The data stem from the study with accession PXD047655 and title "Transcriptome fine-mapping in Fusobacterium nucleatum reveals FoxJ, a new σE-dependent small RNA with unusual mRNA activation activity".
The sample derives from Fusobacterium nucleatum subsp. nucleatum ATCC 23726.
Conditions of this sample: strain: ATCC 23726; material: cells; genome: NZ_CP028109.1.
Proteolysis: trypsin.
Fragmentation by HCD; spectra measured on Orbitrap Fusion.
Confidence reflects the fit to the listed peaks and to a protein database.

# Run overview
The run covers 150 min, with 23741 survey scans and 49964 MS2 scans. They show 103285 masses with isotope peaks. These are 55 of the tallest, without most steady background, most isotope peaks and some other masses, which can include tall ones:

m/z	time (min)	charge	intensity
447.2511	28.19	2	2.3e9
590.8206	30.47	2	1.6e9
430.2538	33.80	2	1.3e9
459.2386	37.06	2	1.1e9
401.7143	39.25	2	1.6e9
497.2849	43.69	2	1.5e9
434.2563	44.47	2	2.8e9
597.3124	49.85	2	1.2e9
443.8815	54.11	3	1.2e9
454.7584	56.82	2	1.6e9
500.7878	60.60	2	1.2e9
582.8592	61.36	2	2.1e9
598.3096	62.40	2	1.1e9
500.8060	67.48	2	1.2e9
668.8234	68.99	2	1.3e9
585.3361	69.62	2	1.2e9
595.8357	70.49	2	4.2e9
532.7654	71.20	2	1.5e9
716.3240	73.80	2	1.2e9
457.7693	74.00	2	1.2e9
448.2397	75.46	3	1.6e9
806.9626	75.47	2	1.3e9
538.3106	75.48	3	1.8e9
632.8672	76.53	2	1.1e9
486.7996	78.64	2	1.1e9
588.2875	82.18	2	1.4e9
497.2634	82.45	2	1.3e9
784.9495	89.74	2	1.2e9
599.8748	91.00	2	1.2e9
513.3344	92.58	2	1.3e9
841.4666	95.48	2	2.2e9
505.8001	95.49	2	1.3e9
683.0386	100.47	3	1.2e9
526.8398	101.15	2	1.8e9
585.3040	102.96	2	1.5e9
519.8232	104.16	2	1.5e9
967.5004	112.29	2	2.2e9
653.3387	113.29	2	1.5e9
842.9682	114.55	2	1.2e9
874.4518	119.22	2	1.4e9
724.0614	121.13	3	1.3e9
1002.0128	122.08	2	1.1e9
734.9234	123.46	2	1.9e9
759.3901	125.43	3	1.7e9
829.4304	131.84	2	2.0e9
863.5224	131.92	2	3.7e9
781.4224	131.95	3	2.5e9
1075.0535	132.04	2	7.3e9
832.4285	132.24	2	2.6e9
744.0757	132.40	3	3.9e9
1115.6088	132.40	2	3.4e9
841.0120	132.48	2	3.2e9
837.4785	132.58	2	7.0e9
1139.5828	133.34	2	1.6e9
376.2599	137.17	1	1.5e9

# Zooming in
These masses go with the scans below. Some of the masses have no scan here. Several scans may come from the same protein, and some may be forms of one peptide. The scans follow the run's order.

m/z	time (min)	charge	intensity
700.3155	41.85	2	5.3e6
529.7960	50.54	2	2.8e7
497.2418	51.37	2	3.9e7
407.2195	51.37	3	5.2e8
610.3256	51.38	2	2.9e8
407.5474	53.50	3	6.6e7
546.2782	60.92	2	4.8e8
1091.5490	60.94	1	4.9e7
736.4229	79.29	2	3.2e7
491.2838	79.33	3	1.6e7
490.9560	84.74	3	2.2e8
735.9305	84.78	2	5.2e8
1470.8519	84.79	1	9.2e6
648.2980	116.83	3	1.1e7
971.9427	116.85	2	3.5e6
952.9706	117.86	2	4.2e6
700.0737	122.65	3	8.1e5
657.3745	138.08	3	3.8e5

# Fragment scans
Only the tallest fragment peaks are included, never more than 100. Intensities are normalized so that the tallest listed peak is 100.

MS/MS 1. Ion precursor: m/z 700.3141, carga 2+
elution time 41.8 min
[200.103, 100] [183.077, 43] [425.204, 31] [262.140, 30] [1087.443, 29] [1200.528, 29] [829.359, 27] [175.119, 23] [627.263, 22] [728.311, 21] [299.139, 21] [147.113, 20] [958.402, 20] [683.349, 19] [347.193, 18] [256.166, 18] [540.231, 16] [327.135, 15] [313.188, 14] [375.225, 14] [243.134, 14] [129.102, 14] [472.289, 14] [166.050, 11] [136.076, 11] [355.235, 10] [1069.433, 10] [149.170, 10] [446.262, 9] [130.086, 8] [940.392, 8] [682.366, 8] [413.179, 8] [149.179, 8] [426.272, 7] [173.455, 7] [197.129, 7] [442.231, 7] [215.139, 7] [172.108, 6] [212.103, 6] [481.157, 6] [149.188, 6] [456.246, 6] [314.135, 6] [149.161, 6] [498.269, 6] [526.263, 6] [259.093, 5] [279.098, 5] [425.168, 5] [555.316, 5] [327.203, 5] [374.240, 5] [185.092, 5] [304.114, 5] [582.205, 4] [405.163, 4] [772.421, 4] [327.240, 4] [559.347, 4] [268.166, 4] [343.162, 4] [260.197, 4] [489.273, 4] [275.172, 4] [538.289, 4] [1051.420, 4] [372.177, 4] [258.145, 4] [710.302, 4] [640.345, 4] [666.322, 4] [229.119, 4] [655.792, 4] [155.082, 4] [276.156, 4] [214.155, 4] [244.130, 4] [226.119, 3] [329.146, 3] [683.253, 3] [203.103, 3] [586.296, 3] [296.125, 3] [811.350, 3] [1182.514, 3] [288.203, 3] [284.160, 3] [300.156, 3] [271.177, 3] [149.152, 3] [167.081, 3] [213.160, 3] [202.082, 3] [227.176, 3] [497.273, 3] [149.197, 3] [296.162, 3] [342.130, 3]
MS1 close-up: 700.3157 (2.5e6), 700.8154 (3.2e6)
Candidates:
  AQIEETTSDYDK (prob. 99%)
Source protein: a variant or close relative of Chaperonin GroEL (groEL, Q8R5X7)
Interpreted peaks: {"y1-H2O": 129.102, "y1-NH3": 130.086, "Y immonium": 136.076, "y1": 147.113, "a2": 172.108, "b2-NH3": 183.077, "internal-TT-H2O": 185.092, "b2": 200.103, "internal-TT": 203.103, "internal-IE-CO": 215.139, "internal-IE": 243.134, "y2-H2O": 244.130, "internal-EE": 259.093, "y2": 262.140, "internal-DY": 279.098, "b3-NH3": 296.162, "internal-TSD": 304.114, "b3": 313.188, "internal-IEE": 372.177, "internal-TTSD": 405.163, "y3": 425.204, "b4": 442.231, "internal-SDYD": 481.157, "y4": 540.231, "y5": 627.263, "y11-H2O++": 655.792, "y6-H2O": 710.302, "y6": 728.311, "y7-H2O": 811.350, "y7": 829.359, "y8-H2O": 940.392, "y8": 958.402, "y9-H2O": 1069.433, "y9": 1087.443, "y10-H2O": 1182.514, "y10": 1200.528}

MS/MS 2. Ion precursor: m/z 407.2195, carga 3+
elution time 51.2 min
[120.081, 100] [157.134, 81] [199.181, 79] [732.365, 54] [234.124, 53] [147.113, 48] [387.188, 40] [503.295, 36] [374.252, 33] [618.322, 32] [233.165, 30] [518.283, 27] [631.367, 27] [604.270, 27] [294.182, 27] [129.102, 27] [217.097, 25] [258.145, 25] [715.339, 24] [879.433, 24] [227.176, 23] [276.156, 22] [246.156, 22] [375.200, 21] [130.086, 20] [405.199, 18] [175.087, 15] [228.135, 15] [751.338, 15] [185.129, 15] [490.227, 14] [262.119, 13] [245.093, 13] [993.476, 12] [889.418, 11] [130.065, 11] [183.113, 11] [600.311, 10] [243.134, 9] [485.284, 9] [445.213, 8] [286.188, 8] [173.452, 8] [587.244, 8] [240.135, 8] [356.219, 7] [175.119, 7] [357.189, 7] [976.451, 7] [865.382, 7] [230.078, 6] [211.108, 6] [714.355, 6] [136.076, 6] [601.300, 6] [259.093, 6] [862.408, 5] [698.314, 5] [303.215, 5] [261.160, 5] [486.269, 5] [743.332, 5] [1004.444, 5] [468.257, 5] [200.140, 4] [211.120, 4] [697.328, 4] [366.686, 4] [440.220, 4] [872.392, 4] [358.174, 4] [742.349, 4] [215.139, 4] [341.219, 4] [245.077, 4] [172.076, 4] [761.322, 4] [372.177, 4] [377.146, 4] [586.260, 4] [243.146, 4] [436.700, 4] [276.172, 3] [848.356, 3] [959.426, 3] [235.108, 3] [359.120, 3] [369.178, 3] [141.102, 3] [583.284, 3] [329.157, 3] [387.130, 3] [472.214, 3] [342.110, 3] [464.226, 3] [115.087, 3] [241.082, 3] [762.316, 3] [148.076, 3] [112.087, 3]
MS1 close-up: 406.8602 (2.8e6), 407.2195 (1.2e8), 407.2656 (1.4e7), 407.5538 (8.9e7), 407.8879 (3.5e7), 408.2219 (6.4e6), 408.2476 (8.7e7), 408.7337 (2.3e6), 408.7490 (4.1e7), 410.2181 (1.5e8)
Candidates:
  IINFNDEARK (prob. 99%)
Source protein: Chaperonin GroEL (groEL, Q8R5X7)
Interpreted peaks: {"R-NH3 immonium": 112.087, "F immonium": 120.081, "y1-H2O": 129.102, "y1-NH3": 130.086, "y1": 147.113, "a2": 199.181, "internal-IN-CO": 200.140, "b2": 227.176, "internal-IN": 228.135, "internal-ND": 230.078, "internal-NF-CO": 234.124, "y4-H2O++": 243.146, "internal-DE": 245.077, "internal-NF": 262.119, "y2-NH3": 286.188, "y2": 303.215, "b3": 341.219, "internal-EAR": 357.189, "y6-NH3++": 358.174, "internal-NDE": 359.120, "y6++": 366.686, "y3": 374.252, "internal-FND": 377.146, "y7++": 440.220, "internal-DEAR": 472.214, "y4-H2O": 485.284, "y4-NH3": 486.269, "y4": 503.295, "y5-H2O": 600.311, "y5-NH3": 601.300, "y5": 618.322, "y6-H2O": 714.355, "y6-NH3": 715.339, "y6": 732.365, "y7-NH3": 862.408, "y7": 879.433, "y8-NH3": 976.451, "y8": 993.476}

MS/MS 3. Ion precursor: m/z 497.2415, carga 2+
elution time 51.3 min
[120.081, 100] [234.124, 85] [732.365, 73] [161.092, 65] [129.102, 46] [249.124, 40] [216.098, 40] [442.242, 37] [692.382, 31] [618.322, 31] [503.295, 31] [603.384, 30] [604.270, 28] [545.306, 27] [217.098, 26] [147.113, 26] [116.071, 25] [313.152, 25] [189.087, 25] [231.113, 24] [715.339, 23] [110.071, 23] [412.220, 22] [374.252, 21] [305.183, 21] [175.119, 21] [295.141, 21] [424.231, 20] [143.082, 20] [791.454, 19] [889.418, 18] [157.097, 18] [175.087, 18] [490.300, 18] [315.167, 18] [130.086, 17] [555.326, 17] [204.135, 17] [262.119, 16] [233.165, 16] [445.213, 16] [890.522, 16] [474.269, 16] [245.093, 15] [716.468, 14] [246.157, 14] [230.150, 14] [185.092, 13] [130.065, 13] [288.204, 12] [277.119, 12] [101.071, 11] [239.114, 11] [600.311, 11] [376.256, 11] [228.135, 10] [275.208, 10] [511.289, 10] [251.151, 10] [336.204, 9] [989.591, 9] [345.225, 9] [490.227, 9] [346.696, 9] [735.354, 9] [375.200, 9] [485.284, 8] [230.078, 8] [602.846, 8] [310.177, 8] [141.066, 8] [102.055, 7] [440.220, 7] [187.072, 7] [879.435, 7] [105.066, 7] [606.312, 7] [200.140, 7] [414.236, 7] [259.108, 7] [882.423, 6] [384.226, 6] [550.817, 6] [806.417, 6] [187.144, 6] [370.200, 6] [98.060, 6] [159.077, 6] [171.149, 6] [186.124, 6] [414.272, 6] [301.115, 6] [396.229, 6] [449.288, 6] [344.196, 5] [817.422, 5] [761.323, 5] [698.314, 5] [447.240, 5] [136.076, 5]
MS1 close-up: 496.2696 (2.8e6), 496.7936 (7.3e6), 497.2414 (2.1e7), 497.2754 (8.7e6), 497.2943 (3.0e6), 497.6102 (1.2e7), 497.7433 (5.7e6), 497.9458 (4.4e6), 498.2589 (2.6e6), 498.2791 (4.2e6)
Compared with scan 2, this peptide measures about 226.17 Da lighter. The two peak together, so the shorter may have broken off the longer in the ion source. The peaks in common include scan 2's y1, y3, y4, y5, y6, y7 and y7++.
Candidates:
  NFNDEARK (prob. 99%)
Source protein: Chaperonin GroEL (groEL, Q8R5X7)
Interpreted peaks: {"E immonium": 102.055, "F immonium": 120.081, "y1-H2O": 129.102, "y1-NH3": 130.086, "y1": 147.113, "a2": 234.124, "b2-NH3": 245.093, "b2": 262.119, "y3": 374.252, "y7++": 440.220, "y4-H2O": 485.284, "y4": 503.295, "y5-H2O": 600.311, "y5": 618.322, "y6-NH3": 715.339, "y6": 732.365, "y7": 879.435}

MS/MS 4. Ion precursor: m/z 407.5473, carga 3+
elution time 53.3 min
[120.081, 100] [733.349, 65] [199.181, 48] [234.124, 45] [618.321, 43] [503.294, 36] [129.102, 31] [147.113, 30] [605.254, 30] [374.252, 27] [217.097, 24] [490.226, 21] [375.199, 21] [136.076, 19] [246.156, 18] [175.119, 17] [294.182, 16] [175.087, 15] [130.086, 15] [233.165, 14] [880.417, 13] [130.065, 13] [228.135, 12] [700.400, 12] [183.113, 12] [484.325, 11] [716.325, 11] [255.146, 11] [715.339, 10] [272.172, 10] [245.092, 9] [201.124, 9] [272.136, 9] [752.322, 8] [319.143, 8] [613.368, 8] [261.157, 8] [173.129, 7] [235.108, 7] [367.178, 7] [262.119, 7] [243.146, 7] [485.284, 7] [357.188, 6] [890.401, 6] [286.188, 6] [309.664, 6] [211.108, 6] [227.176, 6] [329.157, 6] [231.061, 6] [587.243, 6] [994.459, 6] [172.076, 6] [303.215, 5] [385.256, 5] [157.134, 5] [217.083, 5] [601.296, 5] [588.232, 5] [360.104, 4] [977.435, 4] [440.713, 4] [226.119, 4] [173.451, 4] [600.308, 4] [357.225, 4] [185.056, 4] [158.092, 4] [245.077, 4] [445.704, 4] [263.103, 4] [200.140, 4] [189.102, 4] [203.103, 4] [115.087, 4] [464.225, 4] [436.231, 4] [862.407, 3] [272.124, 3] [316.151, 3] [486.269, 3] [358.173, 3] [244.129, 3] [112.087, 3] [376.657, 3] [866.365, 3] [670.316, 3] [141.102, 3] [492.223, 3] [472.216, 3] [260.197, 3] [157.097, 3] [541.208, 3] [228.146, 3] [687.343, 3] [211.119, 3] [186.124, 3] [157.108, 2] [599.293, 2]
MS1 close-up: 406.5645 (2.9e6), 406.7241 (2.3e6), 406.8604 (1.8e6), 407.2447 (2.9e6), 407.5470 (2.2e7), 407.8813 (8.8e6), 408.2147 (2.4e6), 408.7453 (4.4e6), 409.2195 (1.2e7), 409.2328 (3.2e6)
Relative to scan 2, the neutral mass is about 0.98 Da heavier. Shared peaks include scan 2's b2, y1, y2, y3, y4 and y5. Moved by the same mass, divided by the ion's charge: that scan's y6 to 733.349, y6++ to 367.178, y7 to 880.417, y7++ to 440.713, y8 to 994.459.
Candidates:
  IINFN(+0.98)DEARK (prob. 99%)
Source protein: Chaperonin GroEL (groEL, Q8R5X7)
Interpreted peaks: {"R-NH3 immonium": 112.087, "F immonium": 120.081, "y1-H2O": 129.102, "y1-NH3": 130.086, "y1": 147.113, "a2": 199.181, "internal-IN-CO": 200.140, "internal-DE-CO": 217.083, "b2": 227.176, "internal-IN": 228.135, "internal-AR": 228.146, "internal-N(+0.98)D": 231.061, "internal-NF-CO": 234.124, "internal-FN(+0.98)-CO": 235.108, "y4-H2O++": 243.146, "internal-DE": 245.077, "internal-NF": 262.119, "internal-FN(+0.98)": 263.103, "y2-NH3": 286.188, "y2": 303.215, "y5++": 309.664, "internal-EAR": 357.188, "y3-NH3": 357.225, "y6-H2O++": 358.173, "internal-N(+0.98)DE": 360.104, "y6++": 367.178, "y3": 374.252, "y7++": 440.713, "internal-DEAR": 472.216, "y4-H2O": 485.284, "y4-NH3": 486.269, "y4": 503.294, "y5-H2O": 600.308, "y5-NH3": 601.296, "y5": 618.321, "y6-H2O": 715.339, "y6-NH3": 716.325, "y6": 733.349, "y7-H2O": 862.407, "y7": 880.417, "y8-NH3": 977.435, "y8": 994.459}

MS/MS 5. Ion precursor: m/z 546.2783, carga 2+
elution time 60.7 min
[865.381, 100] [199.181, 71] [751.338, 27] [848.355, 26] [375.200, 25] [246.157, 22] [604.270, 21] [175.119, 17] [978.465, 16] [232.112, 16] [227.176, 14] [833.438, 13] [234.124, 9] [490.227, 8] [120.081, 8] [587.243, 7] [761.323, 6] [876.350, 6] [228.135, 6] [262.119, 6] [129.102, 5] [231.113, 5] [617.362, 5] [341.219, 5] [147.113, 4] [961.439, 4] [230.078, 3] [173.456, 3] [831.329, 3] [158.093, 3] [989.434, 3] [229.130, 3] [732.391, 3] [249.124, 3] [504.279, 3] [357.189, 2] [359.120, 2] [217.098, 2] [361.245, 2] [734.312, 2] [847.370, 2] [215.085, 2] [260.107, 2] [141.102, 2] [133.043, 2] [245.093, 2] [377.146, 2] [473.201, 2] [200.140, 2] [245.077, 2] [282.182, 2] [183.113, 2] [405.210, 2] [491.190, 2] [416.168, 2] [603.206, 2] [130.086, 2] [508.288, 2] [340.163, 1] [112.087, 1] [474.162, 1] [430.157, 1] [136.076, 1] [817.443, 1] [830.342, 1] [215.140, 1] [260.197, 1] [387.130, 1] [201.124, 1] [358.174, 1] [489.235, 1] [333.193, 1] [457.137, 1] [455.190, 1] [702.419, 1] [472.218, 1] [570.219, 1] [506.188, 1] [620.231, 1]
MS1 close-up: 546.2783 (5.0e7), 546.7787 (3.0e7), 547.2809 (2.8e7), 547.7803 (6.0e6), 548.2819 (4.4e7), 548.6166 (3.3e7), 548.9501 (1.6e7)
Relative to scan 2, this peptide measures about 128.09 Da lighter. The peaks in common include scan 2's b2 and b3. Moved by the same mass: that scan's y2 to 175.119 (y1 here), y3 to 246.157 (y2 here), y4 to 375.200 (y3 here), y5 to 490.227 (y4 here), y6 to 604.270 (y5 here).
Candidates:
  IINFNDEAR (prob. 99%)
Source protein: Chaperonin GroEL (groEL, Q8R5X7)
Interpreted peaks: {"R-NH3 immonium": 112.087, "F immonium": 120.081, "y1-NH3": 158.093, "y1": 175.119, "a2": 199.181, "internal-IN-CO": 200.140, "b2": 227.176, "internal-IN": 228.135, "y2-NH3": 229.130, "internal-ND": 230.078, "internal-NF-CO": 234.124, "internal-DE": 245.077, "y2": 246.157, "internal-NF": 262.119, "b3": 341.219, "y3-H2O": 357.189, "y3-NH3": 358.174, "internal-NDE": 359.120, "y3": 375.200, "internal-FND": 377.146, "internal-NDEA": 430.157, "y4-H2O": 472.218, "y4-NH3": 473.201, "y4": 490.227, "internal-NFND": 491.190, "internal-FNDE": 506.188, "y5-NH3": 587.243, "y5": 604.270, "y6-NH3": 734.312, "y6": 751.338, "y7-H2O": 847.370, "y7-NH3": 848.355, "y7": 865.381, "y8-NH3": 961.439, "y8": 978.465}

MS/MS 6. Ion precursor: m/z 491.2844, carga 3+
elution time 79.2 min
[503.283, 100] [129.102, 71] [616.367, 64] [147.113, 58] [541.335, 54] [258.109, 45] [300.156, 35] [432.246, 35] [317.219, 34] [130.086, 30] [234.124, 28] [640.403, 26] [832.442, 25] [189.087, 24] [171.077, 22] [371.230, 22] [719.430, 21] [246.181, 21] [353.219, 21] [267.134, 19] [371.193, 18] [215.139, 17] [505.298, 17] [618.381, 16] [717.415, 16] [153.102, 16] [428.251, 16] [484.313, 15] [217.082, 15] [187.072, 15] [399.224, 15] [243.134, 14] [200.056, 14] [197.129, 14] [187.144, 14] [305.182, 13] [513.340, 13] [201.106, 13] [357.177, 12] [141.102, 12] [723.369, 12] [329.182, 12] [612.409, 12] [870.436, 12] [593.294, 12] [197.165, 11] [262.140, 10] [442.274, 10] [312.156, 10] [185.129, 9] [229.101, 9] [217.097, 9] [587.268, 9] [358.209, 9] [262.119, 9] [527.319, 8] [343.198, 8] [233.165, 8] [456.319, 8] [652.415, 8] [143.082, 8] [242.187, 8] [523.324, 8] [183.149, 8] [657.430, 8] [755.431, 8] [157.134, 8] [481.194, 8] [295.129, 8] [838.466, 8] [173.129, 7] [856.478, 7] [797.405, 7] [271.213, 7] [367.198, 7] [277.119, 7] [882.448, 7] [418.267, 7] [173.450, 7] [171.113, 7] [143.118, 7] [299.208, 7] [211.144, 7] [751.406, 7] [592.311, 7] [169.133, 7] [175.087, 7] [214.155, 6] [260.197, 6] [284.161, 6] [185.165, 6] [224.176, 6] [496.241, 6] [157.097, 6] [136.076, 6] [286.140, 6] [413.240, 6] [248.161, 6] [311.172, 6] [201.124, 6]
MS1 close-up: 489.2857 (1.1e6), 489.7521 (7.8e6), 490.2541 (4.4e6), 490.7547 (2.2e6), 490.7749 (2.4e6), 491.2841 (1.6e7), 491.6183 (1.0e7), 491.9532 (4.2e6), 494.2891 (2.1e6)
Candidates:
  KLEIGVN(+0.98)TLADAVK (prob. 99%)
Source protein: Chaperonin GroEL (groEL, Q8R5X7)
Interpreted peaks: {"y1-H2O": 129.102, "y1-NH3": 130.086, "y1": 147.113, "b2-H2O": 224.176, "b2": 242.187, "y2": 246.181, "internal-ADA": 258.109, "internal-DAV": 286.140, "y3-H2O": 299.208, "internal-EIG": 300.156, "y3": 317.219, "b3-H2O": 353.219, "internal-ADAV": 357.177, "internal-LADA": 371.193, "b3": 371.230, "internal-EIGV": 399.224, "internal-LEIG": 413.240, "y4": 432.246, "a4": 456.319, "b4": 484.313, "y5": 503.283, "a5": 513.340, "b5-H2O": 523.324, "b5": 541.335, "a6": 612.409, "y6": 616.367, "b6": 640.403, "y7": 717.415, "b7": 755.431, "y8": 832.442, "b8-H2O": 838.466, "b8": 856.478}

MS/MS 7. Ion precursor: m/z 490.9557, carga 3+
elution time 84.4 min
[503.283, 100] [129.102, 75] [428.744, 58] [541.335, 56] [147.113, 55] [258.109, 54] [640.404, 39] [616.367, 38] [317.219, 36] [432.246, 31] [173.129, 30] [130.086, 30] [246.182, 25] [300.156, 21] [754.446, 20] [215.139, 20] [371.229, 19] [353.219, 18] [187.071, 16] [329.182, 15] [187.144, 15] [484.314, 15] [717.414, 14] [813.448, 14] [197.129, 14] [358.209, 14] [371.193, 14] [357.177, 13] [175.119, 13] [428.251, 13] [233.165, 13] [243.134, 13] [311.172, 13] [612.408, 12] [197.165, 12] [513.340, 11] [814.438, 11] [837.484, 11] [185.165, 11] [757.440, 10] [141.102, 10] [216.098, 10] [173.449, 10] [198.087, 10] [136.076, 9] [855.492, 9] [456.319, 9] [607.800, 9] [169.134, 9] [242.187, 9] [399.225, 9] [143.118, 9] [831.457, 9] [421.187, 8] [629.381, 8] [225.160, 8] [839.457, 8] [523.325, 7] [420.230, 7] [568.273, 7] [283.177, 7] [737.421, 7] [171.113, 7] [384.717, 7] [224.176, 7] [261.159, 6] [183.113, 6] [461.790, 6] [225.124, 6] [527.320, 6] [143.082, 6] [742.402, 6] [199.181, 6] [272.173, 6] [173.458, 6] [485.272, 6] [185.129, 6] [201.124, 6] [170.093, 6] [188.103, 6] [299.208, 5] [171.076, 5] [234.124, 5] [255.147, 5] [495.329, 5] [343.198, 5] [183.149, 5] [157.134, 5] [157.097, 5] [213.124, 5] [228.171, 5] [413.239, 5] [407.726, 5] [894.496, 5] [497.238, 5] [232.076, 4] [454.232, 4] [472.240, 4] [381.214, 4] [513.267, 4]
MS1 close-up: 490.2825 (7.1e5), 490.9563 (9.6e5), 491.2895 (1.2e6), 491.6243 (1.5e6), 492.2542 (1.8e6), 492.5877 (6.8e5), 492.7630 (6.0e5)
Relative to scan 6, this peptide measures about 0.99 Da lighter. Recurring here: that scan's b6, y1, y2, y3, y4, y5, y6 and y7. Shifted by that mass: scan 6's b7 to 754.446, b8 to 855.492, y8 to 831.457.
Candidates:
  KLEIGVNTLADAVK (prob. 99%)
Source protein: Chaperonin GroEL (groEL, Q8R5X7)
Interpreted peaks: {"y1-H2O": 129.102, "y1-NH3": 130.086, "internal-IG-CO": 143.118, "y1": 147.113, "internal-GV": 157.097, "internal-LA-CO": 157.134, "internal-IG": 171.113, "internal-LA": 185.129, "internal-AD": 187.071, "internal-TL-CO": 187.144, "internal-NT-CO": 188.103, "internal-TL-H2O": 197.129, "internal-NT-H2O": 198.087, "internal-TL": 215.139, "internal-NT": 216.098, "b2-H2O": 224.176, "internal-LE-H2O": 225.124, "b2-NH3": 225.160, "y2-H2O": 228.171, "b2": 242.187, "internal-LE": 243.134, "y2": 246.182, "internal-ADA": 258.109, "y3-H2O": 299.208, "internal-EIG": 300.156, "internal-NTL-H2O": 311.172, "y3": 317.219, "internal-NTL": 329.182, "b3-H2O": 353.219, "internal-ADAV": 357.177, "internal-LADA": 371.193, "b3": 371.229, "internal-EIGV": 399.225, "internal-LEIG": 413.239, "b8++": 428.251, "y4": 432.246, "a4": 456.319, "b4": 484.314, "y5": 503.283, "a5": 513.340, "b5-H2O": 523.325, "b5": 541.335, "a6": 612.408, "y6": 616.367, "b6": 640.404, "y7": 717.414, "b7-NH3": 737.421, "b7": 754.446, "y8-H2O": 813.448, "y8-NH3": 814.438, "y8": 831.457, "b8-H2O": 837.484, "b8": 855.492}

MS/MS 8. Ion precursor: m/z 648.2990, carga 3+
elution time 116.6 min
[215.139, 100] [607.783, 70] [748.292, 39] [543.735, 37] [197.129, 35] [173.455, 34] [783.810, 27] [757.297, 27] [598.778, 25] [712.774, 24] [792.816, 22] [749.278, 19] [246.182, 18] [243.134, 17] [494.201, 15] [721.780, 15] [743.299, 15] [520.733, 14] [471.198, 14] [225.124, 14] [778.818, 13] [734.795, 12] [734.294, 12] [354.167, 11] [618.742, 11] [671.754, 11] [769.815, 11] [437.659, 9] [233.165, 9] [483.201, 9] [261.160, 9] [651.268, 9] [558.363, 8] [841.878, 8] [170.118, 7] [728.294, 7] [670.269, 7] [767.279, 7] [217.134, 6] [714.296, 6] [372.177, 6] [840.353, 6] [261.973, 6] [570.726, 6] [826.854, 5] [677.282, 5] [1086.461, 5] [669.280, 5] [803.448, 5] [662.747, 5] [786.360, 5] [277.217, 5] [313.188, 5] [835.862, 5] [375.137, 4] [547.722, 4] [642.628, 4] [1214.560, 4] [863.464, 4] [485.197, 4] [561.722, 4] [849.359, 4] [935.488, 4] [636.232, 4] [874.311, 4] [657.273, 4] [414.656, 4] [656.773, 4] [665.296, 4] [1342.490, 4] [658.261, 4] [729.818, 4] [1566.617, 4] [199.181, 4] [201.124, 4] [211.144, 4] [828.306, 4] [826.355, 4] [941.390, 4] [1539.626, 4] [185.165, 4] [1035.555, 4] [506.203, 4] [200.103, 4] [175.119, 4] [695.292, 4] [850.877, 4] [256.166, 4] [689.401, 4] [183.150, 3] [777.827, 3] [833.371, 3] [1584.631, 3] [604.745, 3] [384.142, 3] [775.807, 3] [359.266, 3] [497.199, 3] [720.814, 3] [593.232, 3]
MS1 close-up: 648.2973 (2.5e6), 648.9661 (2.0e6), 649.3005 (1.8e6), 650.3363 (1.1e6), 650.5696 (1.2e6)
Candidates:
  EIELEDPFENMGAALVK and a calcium ion in place of two protons (+37.947 Da), position not fixed by the fragments (prob. 90%)
Source protein: Chaperonin GroEL (groEL, Q8R5X7)
Interpreted peaks: {"internal-GAA": 200.103, "a2": 215.139, "b2-H2O": 225.124, "b2": 243.134, "y2": 246.182, "internal-AAL": 256.166, "internal-GAAL": 313.188, "b3-H2O": 354.167, "y3": 359.266, "b3": 372.177, "y6": 558.363, "y11-H2O++": 598.778, "y11++": 607.783, "precursor-NH3+++": 642.628, "y12++": 665.296, "y7": 689.401, "y13-H2O++": 720.814, "y13++": 729.818, "y14++": 786.360, "y8": 803.448, "y15-H2O++": 841.878, "y15++": 850.877, "y11": 1214.560, "b14-H2O": 1566.617, "b14": 1584.631}

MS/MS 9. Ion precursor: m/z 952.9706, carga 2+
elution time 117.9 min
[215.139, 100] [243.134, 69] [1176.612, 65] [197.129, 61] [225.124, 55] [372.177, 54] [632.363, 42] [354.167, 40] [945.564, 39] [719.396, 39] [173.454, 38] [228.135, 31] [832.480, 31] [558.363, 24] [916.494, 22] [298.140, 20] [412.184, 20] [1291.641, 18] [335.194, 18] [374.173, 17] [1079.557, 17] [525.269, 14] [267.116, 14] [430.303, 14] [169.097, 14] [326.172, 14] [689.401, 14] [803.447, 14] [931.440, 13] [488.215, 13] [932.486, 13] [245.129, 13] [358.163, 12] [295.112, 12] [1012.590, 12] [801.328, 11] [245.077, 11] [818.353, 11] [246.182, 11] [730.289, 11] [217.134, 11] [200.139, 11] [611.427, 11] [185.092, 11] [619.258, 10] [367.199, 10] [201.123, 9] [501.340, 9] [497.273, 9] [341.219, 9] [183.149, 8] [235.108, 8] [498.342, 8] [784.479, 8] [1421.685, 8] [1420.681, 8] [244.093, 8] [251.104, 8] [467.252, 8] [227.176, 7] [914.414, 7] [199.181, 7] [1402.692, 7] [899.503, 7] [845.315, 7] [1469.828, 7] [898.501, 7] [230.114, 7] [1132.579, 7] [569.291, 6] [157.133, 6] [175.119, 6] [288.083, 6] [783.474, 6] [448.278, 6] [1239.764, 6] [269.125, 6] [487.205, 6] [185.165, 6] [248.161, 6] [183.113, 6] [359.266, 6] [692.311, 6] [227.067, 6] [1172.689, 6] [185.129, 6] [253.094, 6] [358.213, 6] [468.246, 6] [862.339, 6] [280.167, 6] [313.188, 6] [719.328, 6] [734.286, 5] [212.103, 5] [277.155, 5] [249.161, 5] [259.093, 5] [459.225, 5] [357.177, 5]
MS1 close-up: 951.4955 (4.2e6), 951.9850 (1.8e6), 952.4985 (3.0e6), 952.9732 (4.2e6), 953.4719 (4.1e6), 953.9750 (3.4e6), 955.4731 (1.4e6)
Against scan 8, the neutral mass is about 37.95 Da lighter. Recurring here: scan 8's b2, b3, y2, y3, y6, y7 and y8. Moved by the same mass: scan 8's y11 to 1176.612.
Candidates:
  EIELEDPFENMGAALVK (prob. 99%)
Source protein: Chaperonin GroEL (groEL, Q8R5X7)
Interpreted peaks: {"a2": 215.139, "b2-H2O": 225.124, "b2": 243.134, "y2": 246.182, "internal-GAAL": 313.188, "b3-H2O": 354.167, "internal-LED": 358.163, "y3": 359.266, "b3": 372.177, "internal-PFE": 374.173, "y4": 430.303, "b4-H2O": 467.252, "internal-ELED": 487.205, "internal-PFEN": 488.215, "y5": 501.340, "y6": 558.363, "internal-PFENM": 619.258, "y7": 689.401, "y8": 803.447, "y9": 932.486, "y10": 1079.557, "y11": 1176.612, "y12": 1291.641, "y13": 1420.681, "y13 isotope": 1421.685}

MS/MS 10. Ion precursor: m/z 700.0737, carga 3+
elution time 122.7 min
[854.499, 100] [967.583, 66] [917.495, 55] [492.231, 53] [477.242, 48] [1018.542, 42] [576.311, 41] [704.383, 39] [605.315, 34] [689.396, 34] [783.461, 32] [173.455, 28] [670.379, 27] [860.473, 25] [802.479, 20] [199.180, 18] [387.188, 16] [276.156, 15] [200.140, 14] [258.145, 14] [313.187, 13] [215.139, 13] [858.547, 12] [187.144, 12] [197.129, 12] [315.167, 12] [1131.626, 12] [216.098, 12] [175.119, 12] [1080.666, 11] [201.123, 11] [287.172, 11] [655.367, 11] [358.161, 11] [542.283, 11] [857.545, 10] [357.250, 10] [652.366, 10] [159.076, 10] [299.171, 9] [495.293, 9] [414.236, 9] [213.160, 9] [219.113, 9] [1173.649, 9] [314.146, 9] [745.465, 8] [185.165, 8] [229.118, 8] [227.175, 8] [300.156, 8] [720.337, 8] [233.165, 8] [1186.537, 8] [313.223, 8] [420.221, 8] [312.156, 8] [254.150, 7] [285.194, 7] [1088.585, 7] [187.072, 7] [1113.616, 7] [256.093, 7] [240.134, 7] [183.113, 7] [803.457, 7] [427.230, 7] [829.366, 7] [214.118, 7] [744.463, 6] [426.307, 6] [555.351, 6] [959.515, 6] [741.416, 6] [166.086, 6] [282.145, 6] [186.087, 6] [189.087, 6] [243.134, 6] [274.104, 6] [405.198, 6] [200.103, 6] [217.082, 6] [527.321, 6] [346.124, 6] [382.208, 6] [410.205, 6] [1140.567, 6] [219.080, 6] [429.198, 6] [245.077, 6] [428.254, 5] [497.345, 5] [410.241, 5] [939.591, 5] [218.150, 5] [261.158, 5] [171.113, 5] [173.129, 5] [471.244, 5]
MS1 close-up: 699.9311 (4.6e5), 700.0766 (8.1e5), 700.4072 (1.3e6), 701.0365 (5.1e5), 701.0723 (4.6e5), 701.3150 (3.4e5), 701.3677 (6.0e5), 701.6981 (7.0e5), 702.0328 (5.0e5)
Candidates:
  KAILEDIAILTGGVVISEEK (prob. 99%)
Source protein: a variant or close relative of Chaperonin GroEL (groEL, Q8R5X7)
Interpreted peaks: {"internal-TG": 159.076, "internal-IS-CO": 173.129, "b2-NH3": 183.113, "internal-VI-CO": 185.165, "internal-LT-CO": 187.144, "internal-SE-CO": 189.087, "internal-LT-H2O": 197.129, "internal-IL-CO": 199.180, "b2": 200.140, "internal-IS": 201.123, "internal-VI": 213.160, "internal-GGV": 214.118, "internal-LT": 215.139, "internal-TGG": 216.098, "internal-SE": 217.082, "internal-IL": 227.175, "internal-DI": 229.118, "internal-LE": 243.134, "internal-ED": 245.077, "y2-H2O": 258.145, "y2": 276.156, "internal-DIA": 300.156, "internal-GGVV": 313.187, "b3": 313.223, "internal-TGGV": 315.167, "internal-SEE": 346.124, "internal-LED": 358.161, "y3-H2O": 387.188, "y3": 405.198, "b4": 426.307, "internal-EDIA": 429.198, "internal-ILED": 471.244, "y4": 492.231, "b5": 555.351, "y5": 605.315, "b6-H2O": 652.366, "b6": 670.379, "y6": 704.383, "b7": 783.461, "y7": 803.457, "b8": 854.499, "y8": 860.473, "y9": 917.495, "a9": 939.591, "b9": 967.583, "y10": 1018.542, "b10": 1080.666, "y11-H2O": 1113.616, "y11": 1131.626}
Likely co-fragmented peptide: DASLEANQIDEILLVGGSTR (3+, m/z 701.03): y1 175.119, b2 187.072, b3 274.104, y4 420.221, y5 477.242, y6 576.311, y7 689.396, y8 802.479, b8 829.366

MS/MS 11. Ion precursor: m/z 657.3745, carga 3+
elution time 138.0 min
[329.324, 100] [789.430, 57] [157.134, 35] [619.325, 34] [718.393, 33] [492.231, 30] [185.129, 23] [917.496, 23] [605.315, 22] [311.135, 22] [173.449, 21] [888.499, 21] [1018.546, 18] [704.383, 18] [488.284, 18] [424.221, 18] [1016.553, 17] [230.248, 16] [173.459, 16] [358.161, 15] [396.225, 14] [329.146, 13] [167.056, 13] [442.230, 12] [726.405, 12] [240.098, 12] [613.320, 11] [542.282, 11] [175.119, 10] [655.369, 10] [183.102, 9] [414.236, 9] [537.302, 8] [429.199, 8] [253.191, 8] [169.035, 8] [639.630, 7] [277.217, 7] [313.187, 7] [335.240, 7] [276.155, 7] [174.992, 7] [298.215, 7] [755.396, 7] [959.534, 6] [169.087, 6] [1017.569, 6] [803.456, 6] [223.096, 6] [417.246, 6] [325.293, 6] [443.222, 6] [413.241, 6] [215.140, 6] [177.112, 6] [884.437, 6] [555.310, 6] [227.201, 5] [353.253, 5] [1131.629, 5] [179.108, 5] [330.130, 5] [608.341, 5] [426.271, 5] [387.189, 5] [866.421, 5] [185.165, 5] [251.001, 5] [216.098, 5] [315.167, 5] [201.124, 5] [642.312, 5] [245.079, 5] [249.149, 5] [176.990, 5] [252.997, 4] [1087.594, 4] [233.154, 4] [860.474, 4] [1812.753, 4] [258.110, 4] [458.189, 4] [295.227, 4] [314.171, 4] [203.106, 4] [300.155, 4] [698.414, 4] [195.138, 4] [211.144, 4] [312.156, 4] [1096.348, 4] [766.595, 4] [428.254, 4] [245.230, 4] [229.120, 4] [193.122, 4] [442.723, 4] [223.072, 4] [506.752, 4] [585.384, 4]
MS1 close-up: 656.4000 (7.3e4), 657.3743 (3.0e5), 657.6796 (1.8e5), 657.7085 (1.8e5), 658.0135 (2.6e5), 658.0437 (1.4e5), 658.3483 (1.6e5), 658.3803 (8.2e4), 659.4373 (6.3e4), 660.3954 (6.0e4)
Relative to scan 10, this peptide measures about 128.10 Da lighter. The peaks in common include scan 10's y4, y5, y6, y7, y8, y9, y10 and y11. Shifted by that mass: scan 10's b3 to 185.129 (b2 here), b4 to 298.215 (b3 here), b6 to 542.282 (b5 here), b7 to 655.369 (b6 here), b8 to 726.405 (b7 here).
Candidates:
  AILEDIAILTGGVVISEEK (prob. 99%)
Source protein: a variant or close relative of Chaperonin GroEL (groEL, Q8R5X7)
Interpreted peaks: {"a2": 157.134, "b2": 185.129, "internal-TGG": 216.098, "y2": 276.155, "b3": 298.215, "internal-DIA": 300.155, "internal-GGVV": 313.187, "internal-TGGV": 315.167, "internal-LED": 358.161, "y3-H2O": 387.189, "internal-DIAI": 413.241, "internal-EDIA": 429.199, "y4": 492.231, "b5": 542.282, "y5": 605.315, "b6": 655.369, "a7": 698.414, "y6": 704.383, "b7": 726.405, "y7": 803.456, "y8": 860.474, "y9": 917.496, "y10": 1018.546, "y11": 1131.629}
Likely co-fragmented peptide: EQAIIAEEAGAVAVMALER (3+, m/z 657.68): y1 175.119, b2 258.110, b3 329.146, y3 417.246, b4 442.230, y4 488.284, y5 619.325, y6 718.393, b7 755.396, y7 789.430, b8 884.437, y8 888.499, y9 959.534, y10 1016.553, y11 1087.594

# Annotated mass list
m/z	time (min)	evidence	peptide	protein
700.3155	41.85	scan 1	AQIEETTSDYDK	a variant or close relative of groEL
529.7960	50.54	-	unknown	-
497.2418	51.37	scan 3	NFNDEARK	groEL
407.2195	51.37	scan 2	IINFNDEARK	groEL
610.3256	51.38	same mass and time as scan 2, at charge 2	IINFNDEARK	groEL
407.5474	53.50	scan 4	IINFN(+0.98)DEARK	groEL
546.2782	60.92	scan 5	IINFNDEAR	groEL
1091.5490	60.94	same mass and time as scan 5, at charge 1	IINFNDEAR	groEL
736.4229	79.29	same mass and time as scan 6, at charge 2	KLEIGVN(+0.98)TLADAVK	groEL
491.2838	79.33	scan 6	KLEIGVN(+0.98)TLADAVK	groEL
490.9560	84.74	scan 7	KLEIGVNTLADAVK	groEL
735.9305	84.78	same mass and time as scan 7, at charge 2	KLEIGVNTLADAVK	groEL
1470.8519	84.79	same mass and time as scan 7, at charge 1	KLEIGVNTLADAVK	groEL
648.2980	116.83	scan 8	EIELEDPFENMGAALVK + a calcium ion in place of two protons (+37.947 Da) (site open)	groEL
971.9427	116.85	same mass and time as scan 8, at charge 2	EIELEDPFENMGAALVK + a calcium ion in place of two protons (+37.947 Da) (site open)	groEL
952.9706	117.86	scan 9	EIELEDPFENMGAALVK	groEL
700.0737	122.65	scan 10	KAILEDIAILTGGVVISEEK	a variant or close relative of groEL
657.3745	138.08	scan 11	AILEDIAILTGGVVISEEK	a variant or close relative of groEL

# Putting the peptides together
- Scans 1, 2, 3, 4, 5, 6, 7, 8, 9, 10 and 11: 8 peptides of Chaperonin GroEL (groEL, Q8R5X7) or of its close relatives.